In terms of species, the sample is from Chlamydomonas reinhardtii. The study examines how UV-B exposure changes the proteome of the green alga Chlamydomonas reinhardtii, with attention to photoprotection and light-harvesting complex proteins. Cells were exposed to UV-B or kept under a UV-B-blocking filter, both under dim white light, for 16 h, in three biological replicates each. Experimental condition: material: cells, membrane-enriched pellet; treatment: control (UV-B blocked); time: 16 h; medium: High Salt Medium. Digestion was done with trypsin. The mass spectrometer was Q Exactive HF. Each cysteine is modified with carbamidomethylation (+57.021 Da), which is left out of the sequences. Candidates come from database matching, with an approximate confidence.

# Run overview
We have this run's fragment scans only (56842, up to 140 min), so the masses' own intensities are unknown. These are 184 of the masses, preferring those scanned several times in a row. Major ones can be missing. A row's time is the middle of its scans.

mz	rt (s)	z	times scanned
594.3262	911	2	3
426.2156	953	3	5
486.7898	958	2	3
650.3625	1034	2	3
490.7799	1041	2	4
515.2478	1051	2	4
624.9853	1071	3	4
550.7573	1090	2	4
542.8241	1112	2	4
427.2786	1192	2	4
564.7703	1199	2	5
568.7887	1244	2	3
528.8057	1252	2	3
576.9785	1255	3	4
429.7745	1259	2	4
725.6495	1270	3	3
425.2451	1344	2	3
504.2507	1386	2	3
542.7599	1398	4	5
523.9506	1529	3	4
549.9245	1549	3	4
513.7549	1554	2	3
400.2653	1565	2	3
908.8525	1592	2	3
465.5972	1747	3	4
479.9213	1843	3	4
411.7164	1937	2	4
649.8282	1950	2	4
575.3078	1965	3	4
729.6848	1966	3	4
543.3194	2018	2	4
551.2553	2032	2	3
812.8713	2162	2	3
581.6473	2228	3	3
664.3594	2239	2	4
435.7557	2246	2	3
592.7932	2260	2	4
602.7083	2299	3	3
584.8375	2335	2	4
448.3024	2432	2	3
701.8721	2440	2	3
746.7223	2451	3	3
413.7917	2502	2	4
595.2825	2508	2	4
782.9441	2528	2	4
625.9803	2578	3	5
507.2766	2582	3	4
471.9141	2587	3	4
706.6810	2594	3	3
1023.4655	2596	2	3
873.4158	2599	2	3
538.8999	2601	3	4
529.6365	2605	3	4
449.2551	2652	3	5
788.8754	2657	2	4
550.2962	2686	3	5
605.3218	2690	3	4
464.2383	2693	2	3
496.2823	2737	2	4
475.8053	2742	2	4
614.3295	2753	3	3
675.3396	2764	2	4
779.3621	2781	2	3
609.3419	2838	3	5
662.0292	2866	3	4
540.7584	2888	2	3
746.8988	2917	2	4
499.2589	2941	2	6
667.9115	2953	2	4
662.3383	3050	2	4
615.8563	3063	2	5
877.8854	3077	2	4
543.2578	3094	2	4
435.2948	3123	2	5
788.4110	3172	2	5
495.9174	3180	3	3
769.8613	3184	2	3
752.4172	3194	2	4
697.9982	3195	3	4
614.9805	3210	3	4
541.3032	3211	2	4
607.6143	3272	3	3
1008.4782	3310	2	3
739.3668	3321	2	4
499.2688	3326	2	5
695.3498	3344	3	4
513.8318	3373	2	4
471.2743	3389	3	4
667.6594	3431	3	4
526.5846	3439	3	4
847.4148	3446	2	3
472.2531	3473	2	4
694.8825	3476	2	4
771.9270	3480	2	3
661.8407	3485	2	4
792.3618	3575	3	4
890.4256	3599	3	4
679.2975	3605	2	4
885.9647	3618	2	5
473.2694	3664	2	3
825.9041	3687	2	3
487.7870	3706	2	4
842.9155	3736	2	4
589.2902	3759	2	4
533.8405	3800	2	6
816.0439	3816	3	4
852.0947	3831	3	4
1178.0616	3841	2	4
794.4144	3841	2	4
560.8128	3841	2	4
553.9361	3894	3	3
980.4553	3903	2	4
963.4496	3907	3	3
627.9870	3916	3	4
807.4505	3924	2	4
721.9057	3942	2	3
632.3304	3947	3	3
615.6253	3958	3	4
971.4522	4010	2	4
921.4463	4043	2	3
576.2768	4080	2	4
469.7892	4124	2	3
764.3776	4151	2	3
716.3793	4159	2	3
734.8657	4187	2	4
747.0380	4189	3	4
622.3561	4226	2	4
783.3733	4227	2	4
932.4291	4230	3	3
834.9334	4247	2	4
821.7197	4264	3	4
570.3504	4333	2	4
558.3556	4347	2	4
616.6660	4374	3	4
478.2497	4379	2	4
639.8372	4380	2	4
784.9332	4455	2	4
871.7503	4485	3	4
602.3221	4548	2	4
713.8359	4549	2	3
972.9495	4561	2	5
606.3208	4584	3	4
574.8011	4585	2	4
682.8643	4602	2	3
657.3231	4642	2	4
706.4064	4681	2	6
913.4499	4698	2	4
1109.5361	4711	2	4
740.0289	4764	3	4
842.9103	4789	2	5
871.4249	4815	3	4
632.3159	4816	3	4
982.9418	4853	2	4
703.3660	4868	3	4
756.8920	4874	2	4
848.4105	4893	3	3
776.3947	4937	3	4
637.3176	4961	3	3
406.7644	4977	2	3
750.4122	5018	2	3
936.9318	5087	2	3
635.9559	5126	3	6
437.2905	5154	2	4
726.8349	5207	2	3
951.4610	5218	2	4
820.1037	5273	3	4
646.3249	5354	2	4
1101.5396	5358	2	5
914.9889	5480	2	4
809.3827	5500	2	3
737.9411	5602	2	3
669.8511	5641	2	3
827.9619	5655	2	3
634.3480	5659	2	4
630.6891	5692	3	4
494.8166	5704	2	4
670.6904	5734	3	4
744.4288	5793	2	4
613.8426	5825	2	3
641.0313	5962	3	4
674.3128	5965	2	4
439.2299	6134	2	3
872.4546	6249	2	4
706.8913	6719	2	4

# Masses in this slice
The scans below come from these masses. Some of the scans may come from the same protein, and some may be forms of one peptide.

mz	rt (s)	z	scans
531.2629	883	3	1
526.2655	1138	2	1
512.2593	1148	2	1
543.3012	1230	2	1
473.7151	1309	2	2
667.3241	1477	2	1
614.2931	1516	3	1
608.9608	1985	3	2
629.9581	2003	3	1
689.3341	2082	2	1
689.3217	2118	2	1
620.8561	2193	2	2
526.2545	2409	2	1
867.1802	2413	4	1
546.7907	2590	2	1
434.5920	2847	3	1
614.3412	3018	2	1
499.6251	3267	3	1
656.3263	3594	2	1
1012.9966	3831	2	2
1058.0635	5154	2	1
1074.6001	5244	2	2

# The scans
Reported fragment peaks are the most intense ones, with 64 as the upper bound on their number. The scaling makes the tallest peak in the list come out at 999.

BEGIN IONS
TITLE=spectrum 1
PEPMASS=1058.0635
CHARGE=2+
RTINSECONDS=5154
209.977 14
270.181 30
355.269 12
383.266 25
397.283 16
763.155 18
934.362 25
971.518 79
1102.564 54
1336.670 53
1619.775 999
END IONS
Peptide: VAVLIPADYAMPEAGSELLR
Probability: 90%
Peak assignments: 971.52 is y9, 1102.56 is y10, 1336.67 is y12, 1619.78 is y15, 270.18 is b3, 383.27 is b4, 355.27 is a4, 397.28 is AVLI internal

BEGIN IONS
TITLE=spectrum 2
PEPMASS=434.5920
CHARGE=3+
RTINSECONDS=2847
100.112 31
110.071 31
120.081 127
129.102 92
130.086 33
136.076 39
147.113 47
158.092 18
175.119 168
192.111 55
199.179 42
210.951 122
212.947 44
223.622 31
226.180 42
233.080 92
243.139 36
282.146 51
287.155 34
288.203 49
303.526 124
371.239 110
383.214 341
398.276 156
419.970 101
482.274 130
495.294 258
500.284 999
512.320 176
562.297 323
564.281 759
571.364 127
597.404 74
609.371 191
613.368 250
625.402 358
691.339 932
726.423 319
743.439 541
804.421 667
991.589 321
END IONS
Peptide: KAVVNLLEM[+15.9949]LR
Probability: 99%
Peak assignments: 175.12 is y1, 288.20 is y2, 564.28 is y4, 398.28 is b4, 512.32 is b5, 625.40 is b6, 158.09 is y1-NH3, 371.24 is y3-CH4SO, 500.28 is y4-CH4SO, 613.37 is y5-CH4SO, 495.29 is b5-NH3, 597.40 is a6
Probable co-eluting peptide: YRELELIHAR (3+, m/z 433.91): 383.21 is y3, 562.30 is b4, 691.34 is b5, 804.42 is b6

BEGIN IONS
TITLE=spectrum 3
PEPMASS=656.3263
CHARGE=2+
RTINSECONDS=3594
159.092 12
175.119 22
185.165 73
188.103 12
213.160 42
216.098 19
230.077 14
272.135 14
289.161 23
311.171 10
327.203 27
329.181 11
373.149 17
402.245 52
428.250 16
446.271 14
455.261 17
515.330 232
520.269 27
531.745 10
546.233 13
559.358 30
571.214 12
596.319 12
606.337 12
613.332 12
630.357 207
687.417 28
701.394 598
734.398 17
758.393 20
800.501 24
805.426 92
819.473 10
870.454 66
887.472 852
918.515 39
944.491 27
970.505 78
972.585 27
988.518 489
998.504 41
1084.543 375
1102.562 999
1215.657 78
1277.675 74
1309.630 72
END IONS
Peptide: DNYLAQFVAGGR selected as M+1
Probability: 65%
Peak assignments: 175.12 is y1, 289.16 is y3, 606.34 is y6, 734.40 is y7, 805.43 is y8, 918.52 is y9, 230.08 is b2, 272.14 is y3-NH3

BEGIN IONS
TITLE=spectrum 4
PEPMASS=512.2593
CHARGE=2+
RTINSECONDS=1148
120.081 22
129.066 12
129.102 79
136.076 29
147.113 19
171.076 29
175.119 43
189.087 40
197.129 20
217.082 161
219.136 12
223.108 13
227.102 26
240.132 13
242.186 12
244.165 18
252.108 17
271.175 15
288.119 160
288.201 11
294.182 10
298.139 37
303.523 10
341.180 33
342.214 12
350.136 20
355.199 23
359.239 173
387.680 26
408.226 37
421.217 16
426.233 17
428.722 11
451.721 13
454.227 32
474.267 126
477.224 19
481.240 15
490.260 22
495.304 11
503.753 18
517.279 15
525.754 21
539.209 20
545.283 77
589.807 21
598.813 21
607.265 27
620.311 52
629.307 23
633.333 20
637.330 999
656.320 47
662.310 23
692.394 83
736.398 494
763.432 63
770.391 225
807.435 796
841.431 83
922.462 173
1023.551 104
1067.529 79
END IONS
Peptide: TDAVYDAIR
Probability: 99%
Peak assignments: 175.12 is y1, 288.20 is y2, 359.24 is y3, 474.27 is y4, 637.33 is y5, 736.40 is y6, 807.44 is y7, 922.46 is y8, 217.08 is b2, 288.12 is b3, 271.18 is y2-NH3, 342.21 is y3-NH3, 189.09 is a2, 350.14 is YDA internal, 136.08 is immonium Y

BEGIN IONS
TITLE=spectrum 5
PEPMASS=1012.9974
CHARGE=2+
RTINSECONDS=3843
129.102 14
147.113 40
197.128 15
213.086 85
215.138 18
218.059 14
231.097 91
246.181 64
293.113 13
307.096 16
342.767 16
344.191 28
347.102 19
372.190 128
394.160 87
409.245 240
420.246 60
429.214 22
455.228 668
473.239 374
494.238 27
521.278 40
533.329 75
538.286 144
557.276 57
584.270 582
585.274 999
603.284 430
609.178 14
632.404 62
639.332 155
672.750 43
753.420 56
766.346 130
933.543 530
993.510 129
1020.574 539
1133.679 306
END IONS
Peptide: LSGCEETDISPGFVLSSVK
Probability: 90%
Peak assignments: 147.11 is y1, 246.18 is y2, 420.25 is y4, 533.33 is y5, 632.40 is y6, 933.54 is y9, 1020.57 is y10, 129.10 is y1-H2O, 347.10 is GCE internal

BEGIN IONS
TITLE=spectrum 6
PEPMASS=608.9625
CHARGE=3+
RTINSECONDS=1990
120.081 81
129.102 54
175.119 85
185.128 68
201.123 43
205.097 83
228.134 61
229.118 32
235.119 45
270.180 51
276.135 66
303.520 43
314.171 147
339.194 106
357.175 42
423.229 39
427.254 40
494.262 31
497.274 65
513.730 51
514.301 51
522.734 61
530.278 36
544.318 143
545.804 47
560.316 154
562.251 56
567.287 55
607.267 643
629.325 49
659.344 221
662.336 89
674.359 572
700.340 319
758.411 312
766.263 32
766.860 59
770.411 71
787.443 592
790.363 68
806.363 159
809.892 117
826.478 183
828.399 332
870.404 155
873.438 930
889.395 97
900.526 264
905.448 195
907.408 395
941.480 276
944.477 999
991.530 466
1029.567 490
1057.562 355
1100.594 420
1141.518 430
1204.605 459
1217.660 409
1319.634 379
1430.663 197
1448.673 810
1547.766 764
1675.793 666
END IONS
Peptide: [+27.9949]-SLQVIDPHTHEYMAR
Probability: 75%
Peak assignments: 175.12 is y1, 806.36 is y6, 907.41 is y7, 522.73 is y8 2+, 1141.52 is y9, 229.12 is b2, 357.18 is b3, 1448.67 is b12, 790.36 is b13 2+, 889.40 is y7-H2O, 513.73 is y8-H2O 2+, 1430.66 is b12-H2O, 201.12 is a2

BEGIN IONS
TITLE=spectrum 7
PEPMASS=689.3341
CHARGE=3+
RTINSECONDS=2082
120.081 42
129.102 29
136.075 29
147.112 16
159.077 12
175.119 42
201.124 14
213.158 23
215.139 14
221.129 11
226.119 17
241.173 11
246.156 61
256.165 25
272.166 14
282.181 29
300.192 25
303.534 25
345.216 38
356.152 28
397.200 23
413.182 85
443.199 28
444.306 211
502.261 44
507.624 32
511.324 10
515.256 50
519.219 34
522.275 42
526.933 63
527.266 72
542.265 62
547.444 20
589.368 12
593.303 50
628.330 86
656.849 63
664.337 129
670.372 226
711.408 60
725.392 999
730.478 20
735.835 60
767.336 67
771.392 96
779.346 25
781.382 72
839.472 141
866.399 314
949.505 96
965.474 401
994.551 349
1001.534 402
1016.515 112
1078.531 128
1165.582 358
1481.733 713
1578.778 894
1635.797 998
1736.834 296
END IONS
Peptide: [-17.0265]-QAFTGPPENVRDHVMAASR
Probability: 90%
Peak assignments: 175.12 is y1, 771.39 is y7, 628.33 is y11 2+, 1481.73 is y13, 1578.78 is y14, 1635.80 is y15, 1736.83 is y16, 781.38 is y14-NH3 2+, 413.18 is b4-H2O, 120.08 is immonium F

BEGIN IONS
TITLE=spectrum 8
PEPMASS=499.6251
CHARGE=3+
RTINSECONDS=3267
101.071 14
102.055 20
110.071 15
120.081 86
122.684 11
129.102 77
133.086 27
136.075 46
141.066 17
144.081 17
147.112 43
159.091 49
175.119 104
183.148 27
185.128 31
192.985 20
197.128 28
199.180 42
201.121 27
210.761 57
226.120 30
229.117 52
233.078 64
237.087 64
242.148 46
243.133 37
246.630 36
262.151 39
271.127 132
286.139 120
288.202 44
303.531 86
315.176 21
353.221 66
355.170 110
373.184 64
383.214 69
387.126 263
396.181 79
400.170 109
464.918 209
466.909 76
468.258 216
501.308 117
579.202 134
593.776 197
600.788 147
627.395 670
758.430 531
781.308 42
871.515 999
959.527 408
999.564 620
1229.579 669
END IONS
Peptide: VGDLLQIMPNKLR
Probability: 99%
Peak assignments: 175.12 is y1, 288.20 is y2, 627.40 is y5, 758.43 is y6, 871.52 is y7, 999.56 is y8, 129.10 is a2, 201.12 is DL-CO internal, 229.12 is DL internal, 242.15 is LQ internal, 286.14 is GDL internal, 101.07 is immonium Q

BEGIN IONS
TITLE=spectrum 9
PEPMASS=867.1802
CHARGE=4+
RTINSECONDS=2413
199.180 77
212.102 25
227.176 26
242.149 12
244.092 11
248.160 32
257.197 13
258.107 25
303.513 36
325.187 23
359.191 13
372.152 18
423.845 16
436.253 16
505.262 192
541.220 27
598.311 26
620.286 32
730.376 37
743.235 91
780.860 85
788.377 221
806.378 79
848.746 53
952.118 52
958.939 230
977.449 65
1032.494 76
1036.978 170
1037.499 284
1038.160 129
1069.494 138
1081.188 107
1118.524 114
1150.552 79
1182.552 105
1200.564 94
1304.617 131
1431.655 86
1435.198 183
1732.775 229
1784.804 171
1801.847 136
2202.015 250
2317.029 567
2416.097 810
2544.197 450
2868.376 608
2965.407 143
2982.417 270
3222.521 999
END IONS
Peptide: ILQENPNLKVDEGVDQLEERTEQPADGAETK
Probability: 99%
Peak assignments: 248.16 is y2, 505.26 is y5, 620.29 is y6, 788.38 is y8, 1431.66 is y13, 780.86 is y14 2+, 1801.85 is y16, 958.94 is y17 2+, 1036.98 is y19 2+, 2202.02 is y20, 2317.03 is y21, 2416.10 is y22, 2544.20 is y23, 848.75 is y23 3+, 2868.38 is y26, 2982.42 is y27, 227.18 is b2, 598.31 is b5, 359.19 is y3-H2O, 1784.80 is y16-NH3, 2965.41 is y27-NH3, 3222.52 is y29-NH3, 199.18 is a2, 212.10 is NP internal, 242.15 is LQ internal, 244.09 is EN internal, 258.11 is QE internal, 325.19 is PNL internal, 372.15 is QEN internal, 541.22 is PADGAE internal

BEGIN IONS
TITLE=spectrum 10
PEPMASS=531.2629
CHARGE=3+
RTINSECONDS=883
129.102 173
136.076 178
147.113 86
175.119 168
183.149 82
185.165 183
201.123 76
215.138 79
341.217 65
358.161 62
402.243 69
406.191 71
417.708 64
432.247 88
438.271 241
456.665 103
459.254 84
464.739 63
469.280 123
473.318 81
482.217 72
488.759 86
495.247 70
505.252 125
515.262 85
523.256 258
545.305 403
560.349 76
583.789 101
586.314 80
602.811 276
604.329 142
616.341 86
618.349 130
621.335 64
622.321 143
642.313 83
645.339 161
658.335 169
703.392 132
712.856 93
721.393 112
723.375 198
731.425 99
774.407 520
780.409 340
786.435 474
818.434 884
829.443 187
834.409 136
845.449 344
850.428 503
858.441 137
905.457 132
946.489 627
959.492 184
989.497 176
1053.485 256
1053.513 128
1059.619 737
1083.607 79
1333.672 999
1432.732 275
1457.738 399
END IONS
Peptide: M[+15.9949]GELAQTAEDIRNK
Probability: 90%
Peak assignments: 147.11 is y1, 774.41 is y6, 845.45 is y7, 946.49 is y8, 129.10 is y1-H2O, 464.74 is y8-H2O 2+, 621.34 is y11-NH3 2+

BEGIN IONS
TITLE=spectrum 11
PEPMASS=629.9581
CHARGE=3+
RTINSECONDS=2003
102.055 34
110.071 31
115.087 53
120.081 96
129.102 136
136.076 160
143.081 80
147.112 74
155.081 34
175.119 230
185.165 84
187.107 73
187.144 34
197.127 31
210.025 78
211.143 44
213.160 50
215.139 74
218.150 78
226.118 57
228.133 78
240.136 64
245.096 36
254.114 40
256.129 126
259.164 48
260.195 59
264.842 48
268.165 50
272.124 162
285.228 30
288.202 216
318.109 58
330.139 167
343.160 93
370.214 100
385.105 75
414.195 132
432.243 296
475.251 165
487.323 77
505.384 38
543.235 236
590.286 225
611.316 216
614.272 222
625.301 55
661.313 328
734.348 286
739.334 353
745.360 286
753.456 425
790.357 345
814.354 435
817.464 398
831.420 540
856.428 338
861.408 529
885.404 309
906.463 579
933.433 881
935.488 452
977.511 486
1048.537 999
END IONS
Peptide: AAEAEAAAEAAAAEADGEAAK
Probability: 99%
Peak assignments: 147.11 is y1, 218.15 is y2, 475.25 is y5, 661.31 is y7, 790.36 is y8, 143.08 is b2, 272.12 is b3, 343.16 is b4, 543.24 is b6, 614.27 is b7, 814.35 is b9, 129.10 is y1-H2O, 254.11 is b3-H2O, 115.09 is a2, 102.06 is immonium E

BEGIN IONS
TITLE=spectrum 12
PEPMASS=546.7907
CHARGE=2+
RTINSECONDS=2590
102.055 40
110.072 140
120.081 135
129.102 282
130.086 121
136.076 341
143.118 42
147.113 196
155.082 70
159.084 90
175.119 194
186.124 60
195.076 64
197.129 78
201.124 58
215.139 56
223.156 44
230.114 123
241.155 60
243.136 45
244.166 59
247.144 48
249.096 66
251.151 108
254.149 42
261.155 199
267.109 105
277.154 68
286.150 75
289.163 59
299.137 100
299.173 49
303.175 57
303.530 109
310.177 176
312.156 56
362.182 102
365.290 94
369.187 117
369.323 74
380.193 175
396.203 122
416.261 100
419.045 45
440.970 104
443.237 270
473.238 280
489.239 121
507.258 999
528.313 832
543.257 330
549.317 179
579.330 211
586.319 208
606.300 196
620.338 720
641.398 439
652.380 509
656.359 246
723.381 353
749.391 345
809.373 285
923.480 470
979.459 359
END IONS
Peptide: [+27.9949]-LVEHLYYK
Probability: 90%
Peak assignments: 147.11 is y1, 310.18 is y2, 473.24 is y3, 586.32 is y4, 723.38 is y5, 241.16 is b2, 507.26 is b4, 620.34 is b5, 129.10 is y1-H2O, 130.09 is y1-NH3, 489.24 is b4-H2O, 362.18 is EHL-H2O internal, 380.19 is EHL internal, 543.26 is EHLY internal, 102.06 is immonium E, 110.07 is immonium H, 136.08 is immonium Y

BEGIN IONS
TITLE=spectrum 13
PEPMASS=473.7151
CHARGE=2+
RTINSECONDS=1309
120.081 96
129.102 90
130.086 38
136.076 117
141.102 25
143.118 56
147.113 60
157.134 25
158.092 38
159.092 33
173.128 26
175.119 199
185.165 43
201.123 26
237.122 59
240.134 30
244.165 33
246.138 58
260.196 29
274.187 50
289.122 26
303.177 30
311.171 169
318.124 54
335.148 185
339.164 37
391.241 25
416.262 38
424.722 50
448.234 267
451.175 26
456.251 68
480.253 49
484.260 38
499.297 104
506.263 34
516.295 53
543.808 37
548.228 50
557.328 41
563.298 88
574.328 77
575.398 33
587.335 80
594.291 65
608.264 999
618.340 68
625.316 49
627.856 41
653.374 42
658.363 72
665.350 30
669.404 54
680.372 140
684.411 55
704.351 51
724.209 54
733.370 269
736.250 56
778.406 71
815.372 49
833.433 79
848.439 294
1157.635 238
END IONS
Peptide: [-17.0265]-QGGICICR
Probability: 99%
Peak assignments: 175.12 is y1, 335.15 is y2, 448.23 is y3, 608.26 is y4, 339.16 is b4, 158.09 is y1-NH3, 318.12 is y2-NH3, 311.17 is a4

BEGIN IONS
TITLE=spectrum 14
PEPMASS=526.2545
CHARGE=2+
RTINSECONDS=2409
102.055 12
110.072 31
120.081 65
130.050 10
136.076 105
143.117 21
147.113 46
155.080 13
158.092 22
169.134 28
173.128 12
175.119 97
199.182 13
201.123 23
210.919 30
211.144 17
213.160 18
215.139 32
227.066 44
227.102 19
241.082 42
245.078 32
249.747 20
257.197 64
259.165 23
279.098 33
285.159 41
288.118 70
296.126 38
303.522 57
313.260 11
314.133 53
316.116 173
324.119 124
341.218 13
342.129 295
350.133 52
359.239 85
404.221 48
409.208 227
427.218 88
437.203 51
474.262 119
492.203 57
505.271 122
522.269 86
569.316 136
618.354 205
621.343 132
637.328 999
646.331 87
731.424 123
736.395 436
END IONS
Relative to scan 4, this peptide measures about 27.99 Da heavier. Shared peaks include that scan's y1, y3, y4, y5 and y6. Moved by the same mass: scan 4's b2 to 245.08, b3 to 316.12.
Peptide: [+27.9949]-TDAVYDAIR
Probability: 90%
Peak assignments: 175.12 is y1, 359.24 is y3, 474.26 is y4, 637.33 is y5, 736.40 is y6, 404.22 is y7 2+, 130.05 is b1, 245.08 is b2, 316.12 is b3, 158.09 is y1-NH3, 227.07 is b2-H2O, 102.06 is a1, 288.12 is a3, 279.10 is YD internal, 350.13 is YDA internal, 136.08 is immonium Y

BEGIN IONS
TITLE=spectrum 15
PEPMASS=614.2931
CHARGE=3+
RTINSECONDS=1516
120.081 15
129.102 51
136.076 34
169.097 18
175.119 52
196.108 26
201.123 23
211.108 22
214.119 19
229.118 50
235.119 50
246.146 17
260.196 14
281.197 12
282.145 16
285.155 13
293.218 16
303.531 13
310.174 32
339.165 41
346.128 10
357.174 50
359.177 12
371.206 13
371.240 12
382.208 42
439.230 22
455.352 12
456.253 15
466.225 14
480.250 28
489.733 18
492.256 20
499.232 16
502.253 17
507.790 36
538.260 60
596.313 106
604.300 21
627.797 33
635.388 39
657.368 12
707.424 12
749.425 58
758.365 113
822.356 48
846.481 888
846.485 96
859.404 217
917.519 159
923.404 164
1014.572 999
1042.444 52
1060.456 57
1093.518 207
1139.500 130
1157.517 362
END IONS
Peptide: [+27.9949]-SLQVIDPHTHEYM[+15.9949]AR
Probability: 85%
Peak assignments: 175.12 is y1, 822.36 is y6, 923.40 is y7, 1060.46 is y8, 1157.52 is y9, 229.12 is b2, 357.17 is b3, 492.26 is y4-CH4SO, 859.40 is y7-CH4SO, 1042.44 is y8-H2O, 1093.52 is y9-CH4SO, 1139.50 is y9-H2O, 211.11 is b2-H2O, 339.17 is b3-H2O, 201.12 is a2, 136.08 is immonium Y

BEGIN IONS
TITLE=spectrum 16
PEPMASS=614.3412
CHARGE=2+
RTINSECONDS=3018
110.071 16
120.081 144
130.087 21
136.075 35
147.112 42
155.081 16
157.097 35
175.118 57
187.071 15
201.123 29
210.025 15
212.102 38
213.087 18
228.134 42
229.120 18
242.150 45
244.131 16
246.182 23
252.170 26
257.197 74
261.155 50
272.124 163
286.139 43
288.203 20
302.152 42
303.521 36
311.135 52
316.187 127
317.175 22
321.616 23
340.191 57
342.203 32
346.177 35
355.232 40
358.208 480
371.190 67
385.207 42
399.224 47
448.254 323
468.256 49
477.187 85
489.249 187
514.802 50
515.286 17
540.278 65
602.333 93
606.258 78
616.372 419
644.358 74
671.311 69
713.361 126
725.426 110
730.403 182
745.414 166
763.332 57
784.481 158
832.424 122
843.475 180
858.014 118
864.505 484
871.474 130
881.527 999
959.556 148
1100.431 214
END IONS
Relative to scan 8, this peptide measures about 269.19 Da lighter. Moved by the same mass: scan 8's y5 to 358.21 (y3 here), y6 to 489.25 (y4 here), y7 to 602.33 (y5 here).
Peptide: VGDLLQIMPNK
Probability: 99%
Peak assignments: 147.11 is y1, 261.16 is y2, 358.21 is y3, 489.25 is y4, 602.33 is y5, 843.48 is y7, 157.10 is b2, 272.12 is b3, 385.21 is b4, 130.09 is y1-NH3, 713.36 is y6-NH3, 244.13 is a3, 286.14 is GDL internal, 342.20 is DLL internal, 355.23 is LLQ internal, 399.22 is GDLL internal

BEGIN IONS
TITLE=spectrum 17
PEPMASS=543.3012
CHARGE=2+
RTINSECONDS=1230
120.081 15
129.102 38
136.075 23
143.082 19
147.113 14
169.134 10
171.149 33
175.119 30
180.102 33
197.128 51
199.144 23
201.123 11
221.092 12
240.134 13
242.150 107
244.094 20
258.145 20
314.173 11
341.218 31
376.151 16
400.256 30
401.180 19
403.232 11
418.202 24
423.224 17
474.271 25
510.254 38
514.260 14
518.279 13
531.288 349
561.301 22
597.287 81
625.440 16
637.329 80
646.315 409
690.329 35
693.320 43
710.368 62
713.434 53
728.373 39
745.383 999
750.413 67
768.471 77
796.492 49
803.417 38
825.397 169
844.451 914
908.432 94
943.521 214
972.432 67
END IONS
Peptide: AAVVVDLNER
Probability: 99%
Peak assignments: 175.12 is y1, 418.20 is y3, 531.29 is y4, 646.32 is y5, 745.38 is y6, 844.45 is y7, 943.52 is y8, 143.08 is b2, 242.15 is b3, 341.22 is b4, 401.18 is y3-NH3, 514.26 is y4-NH3, 171.15 is VV-CO internal, 199.14 is VV internal, 244.09 is NE internal, 314.17 is VVD internal
Probable co-eluting peptide: IM[+15.9949]DISSFEK (2+, m/z 543.26): 147.11 is y1, 376.15 is b3, 423.22 is y3, 510.25 is y4, 597.29 is y5, 710.37 is y6, 825.40 is y7, 972.43 is y8

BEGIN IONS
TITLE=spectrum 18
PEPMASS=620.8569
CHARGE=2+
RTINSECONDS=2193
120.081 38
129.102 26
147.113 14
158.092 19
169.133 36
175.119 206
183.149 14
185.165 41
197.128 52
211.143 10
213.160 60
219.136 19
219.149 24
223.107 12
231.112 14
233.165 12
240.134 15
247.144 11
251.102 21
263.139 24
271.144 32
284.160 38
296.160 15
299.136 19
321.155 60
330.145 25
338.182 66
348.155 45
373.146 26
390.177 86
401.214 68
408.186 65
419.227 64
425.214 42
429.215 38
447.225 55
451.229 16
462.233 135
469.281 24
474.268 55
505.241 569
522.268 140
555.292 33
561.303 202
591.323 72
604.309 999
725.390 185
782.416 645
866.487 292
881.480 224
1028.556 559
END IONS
Peptide: IVFVGPQVPER
Probability: 99%
Peak assignments: 175.12 is y1, 401.21 is y3, 725.39 is y6, 782.42 is y7, 881.48 is y8, 1028.56 is y9, 213.16 is b2, 158.09 is y1-NH3, 185.17 is a2, 120.08 is immonium F

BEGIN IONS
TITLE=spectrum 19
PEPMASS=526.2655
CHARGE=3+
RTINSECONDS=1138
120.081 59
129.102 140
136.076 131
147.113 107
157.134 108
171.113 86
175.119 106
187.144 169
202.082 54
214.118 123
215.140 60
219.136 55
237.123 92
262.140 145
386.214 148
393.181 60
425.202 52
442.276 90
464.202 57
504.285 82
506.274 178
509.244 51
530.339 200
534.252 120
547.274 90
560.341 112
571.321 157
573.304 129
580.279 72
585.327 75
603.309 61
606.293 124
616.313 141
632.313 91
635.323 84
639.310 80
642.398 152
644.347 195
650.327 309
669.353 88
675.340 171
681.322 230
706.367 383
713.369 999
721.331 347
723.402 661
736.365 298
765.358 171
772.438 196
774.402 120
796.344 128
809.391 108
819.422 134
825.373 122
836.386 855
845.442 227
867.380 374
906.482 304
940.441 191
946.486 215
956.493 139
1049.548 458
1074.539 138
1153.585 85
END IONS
Peptide: MGELAQTAEDIRNK selected as M+1
Probability: 90%
Peak assignments: 147.11 is y1, 530.34 is y4, 774.40 is y6, 845.44 is y7, 946.49 is y8, 1074.54 is y9, 573.30 is y10 2+, 129.10 is y1-H2O

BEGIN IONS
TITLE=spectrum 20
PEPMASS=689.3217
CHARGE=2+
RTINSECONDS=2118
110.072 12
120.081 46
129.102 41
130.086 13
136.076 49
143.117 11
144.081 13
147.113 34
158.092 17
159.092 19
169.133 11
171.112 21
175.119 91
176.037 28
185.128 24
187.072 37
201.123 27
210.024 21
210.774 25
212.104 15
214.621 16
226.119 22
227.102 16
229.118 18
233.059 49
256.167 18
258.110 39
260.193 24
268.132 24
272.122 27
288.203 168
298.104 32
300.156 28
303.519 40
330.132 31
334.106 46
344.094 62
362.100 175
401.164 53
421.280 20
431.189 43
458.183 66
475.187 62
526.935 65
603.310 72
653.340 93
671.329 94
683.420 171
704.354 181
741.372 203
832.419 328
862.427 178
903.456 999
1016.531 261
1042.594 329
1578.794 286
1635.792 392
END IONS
Peptide: [+27.9949]-M[+15.9949]GELAQTAEDIR
Probability: 90%
Peak assignments: 175.12 is y1, 288.20 is y2, 603.31 is y5, 704.35 is y6, 832.42 is y7, 903.46 is y8, 1016.53 is y9, 176.04 is b1, 233.06 is b2, 362.10 is b3, 475.19 is b4, 158.09 is y1-NH3, 298.10 is b3-CH4SO, 344.09 is b3-H2O, 334.11 is a3, 185.13 is LA internal, 187.07 is GE internal, 201.12 is DI-CO internal, 229.12 is DI internal, 300.16 is GEL internal

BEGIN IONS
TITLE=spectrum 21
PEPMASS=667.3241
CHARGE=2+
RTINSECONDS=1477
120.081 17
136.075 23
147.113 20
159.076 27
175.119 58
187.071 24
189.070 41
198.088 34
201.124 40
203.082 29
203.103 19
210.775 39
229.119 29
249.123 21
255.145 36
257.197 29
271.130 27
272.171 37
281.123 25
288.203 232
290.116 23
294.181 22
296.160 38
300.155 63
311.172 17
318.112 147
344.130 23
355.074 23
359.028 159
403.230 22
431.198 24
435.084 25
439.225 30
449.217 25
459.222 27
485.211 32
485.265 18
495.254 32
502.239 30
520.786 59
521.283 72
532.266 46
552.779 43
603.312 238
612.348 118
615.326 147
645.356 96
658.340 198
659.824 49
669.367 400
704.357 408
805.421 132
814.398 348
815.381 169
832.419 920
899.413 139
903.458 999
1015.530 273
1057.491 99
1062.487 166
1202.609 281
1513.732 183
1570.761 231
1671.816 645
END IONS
Against scan 20, the neutral mass is about 44.00 Da lighter. The peaks in common include that scan's y1, y2, y5, y6, y7 and y8. Moved by the same mass: scan 20's b2 to 189.07, b3 to 318.11, b4 to 431.20.
Peptide: MGELAQTAEDIR
Probability: 99%
Peak assignments: 175.12 is y1, 288.20 is y2, 403.23 is y3, 532.27 is y4, 603.31 is y5, 704.36 is y6, 832.42 is y7, 903.46 is y8, 1202.61 is y11, 189.07 is b2, 318.11 is b3, 431.20 is b4, 502.24 is b5, 814.40 is y7-H2O, 815.38 is y7-NH3, 290.12 is a3, 159.08 is GE-CO internal, 187.07 is GE internal, 201.12 is DI-CO internal, 229.12 is DI internal, 300.16 is GEL internal

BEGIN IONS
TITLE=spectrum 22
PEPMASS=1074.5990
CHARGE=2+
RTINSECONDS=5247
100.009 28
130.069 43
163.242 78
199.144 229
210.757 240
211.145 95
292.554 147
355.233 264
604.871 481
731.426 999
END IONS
Peptide: VVVGVGDPNPLVAAEGIATLEK
Probability: 60%
Peak assignments: 731.43 is y7, 199.14 is b2, 355.23 is b4, 211.15 is PL internal

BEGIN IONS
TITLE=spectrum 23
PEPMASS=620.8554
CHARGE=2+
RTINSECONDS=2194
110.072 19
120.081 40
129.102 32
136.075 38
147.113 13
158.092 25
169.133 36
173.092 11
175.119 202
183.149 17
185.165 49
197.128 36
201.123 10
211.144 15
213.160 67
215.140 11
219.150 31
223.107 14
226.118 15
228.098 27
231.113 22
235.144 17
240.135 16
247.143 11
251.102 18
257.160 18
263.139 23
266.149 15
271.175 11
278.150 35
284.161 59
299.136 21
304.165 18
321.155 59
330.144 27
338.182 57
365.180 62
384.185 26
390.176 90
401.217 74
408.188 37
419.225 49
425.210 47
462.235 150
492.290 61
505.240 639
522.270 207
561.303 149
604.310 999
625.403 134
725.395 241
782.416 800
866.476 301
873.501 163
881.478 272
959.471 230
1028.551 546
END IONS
Same precursor as scan 18 and at about the same time. The peaks in common include scan 18's b2, y1, y3, y6, y7, y8 and y9.
Peptide: IVFVGPQVPER
Probability: 99%
Peak assignments: 175.12 is y1, 304.17 is y2, 401.22 is y3, 725.40 is y6, 782.42 is y7, 881.48 is y8, 1028.55 is y9, 213.16 is b2, 158.09 is y1-NH3, 384.19 is y3-NH3, 185.17 is a2, 120.08 is immonium F

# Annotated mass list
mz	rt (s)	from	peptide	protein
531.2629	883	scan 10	M[+15.9949]GELAQTAEDIRNK	Eukaryotic translation initiation factor 3 subunit C (A0A2K3DTD5)
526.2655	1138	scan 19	MGELAQTAEDIRNK selected as M+1	Eukaryotic translation initiation factor 3 subunit C (A0A2K3DTD5)
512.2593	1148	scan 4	TDAVYDAIR	Eukaryotic translation initiation factor 3 subunit C (A0A2K3DTD5)
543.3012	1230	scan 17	AAVVVDLNER	Eukaryotic translation initiation factor 3 subunit C (A0A2K3DTD5)
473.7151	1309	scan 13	[-17.0265]-QGGICICR	Tr-type G domain-containing protein (A0A2K3DPW5)
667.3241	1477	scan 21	MGELAQTAEDIR	Eukaryotic translation initiation factor 3 subunit C (A0A2K3DTD5)
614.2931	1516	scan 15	[+27.9949]-SLQVIDPHTHEYM[+15.9949]AR	Eukaryotic translation initiation factor 3 subunit C (A0A2K3DTD5)
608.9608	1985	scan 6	[+27.9949]-SLQVIDPHTHEYMAR (uncertain)	Eukaryotic translation initiation factor 3 subunit C (A0A2K3DTD5), if the peptide is right
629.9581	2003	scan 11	AAEAEAAAEAAAAEADGEAAK	Uncharacterized protein (A0A2K3CZ18)
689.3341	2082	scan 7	[-17.0265]-QAFTGPPENVRDHVMAASR	Eukaryotic translation initiation factor 3 subunit C (A0A2K3DTD5)
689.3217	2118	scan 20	[+27.9949]-M[+15.9949]GELAQTAEDIR	Eukaryotic translation initiation factor 3 subunit C (A0A2K3DTD5)
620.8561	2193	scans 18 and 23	IVFVGPQVPER	Uncharacterized protein (A0A2K3DXJ8)
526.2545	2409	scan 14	[+27.9949]-TDAVYDAIR	Eukaryotic translation initiation factor 3 subunit C (A0A2K3DTD5)
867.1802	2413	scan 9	ILQENPNLKVDEGVDQLEERTEQPADGAETK	Eukaryotic translation initiation factor 3 subunit C (A0A2K3DTD5)
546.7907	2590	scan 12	[+27.9949]-LVEHLYYK	Eukaryotic translation initiation factor 3 subunit C (A0A2K3DTD5)
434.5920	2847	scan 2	KAVVNLLEM[+15.9949]LR	Eukaryotic translation initiation factor 3 subunit C (A0A2K3DTD5)
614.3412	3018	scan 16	VGDLLQIMPNK	Tr-type G domain-containing protein (A0A2K3DPW5)
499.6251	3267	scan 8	VGDLLQIMPNKLR	Tr-type G domain-containing protein (A0A2K3DPW5)
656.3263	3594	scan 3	DNYLAQFVAGGR selected as M+1 (uncertain)	Uncharacterized protein (A0A2K3CZ18), if the peptide is right
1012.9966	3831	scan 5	LSGCEETDISPGFVLSSVK	Tr-type G domain-containing protein (A0A2K3DPW5)
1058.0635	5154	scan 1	VAVLIPADYAMPEAGSELLR	Eukaryotic translation initiation factor 3 subunit C (A0A2K3DTD5)
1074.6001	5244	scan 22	VVVGVGDPNPLVAAEGIATLEK (uncertain)	CMP/dCMP-type deaminase domain-containing protein (A0A2K3D5U5), if the peptide is right

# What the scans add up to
- Scans 1, 2, 4, 7, 9, 10, 12, 14, 15, 17, 19, 20 and 21: 10 peptides of Eukaryotic translation initiation factor 3 subunit C (CHLRE_04g217550v5, A0A2K3DTD5). These scans cover residues 88-101, 315-356, 375-389, 423-439, 480-499, 673-691 and 808-817 of its 1198 residues. Scan 6 may belong here too.
- Scans 5, 8, 13 and 16: 4 peptides of Tr-type G domain-containing protein (CHLRE_06g284750v5, A0A2K3DPW5). These scans cover residues 403-415, 441-459 and 525-532 of its 574 residues.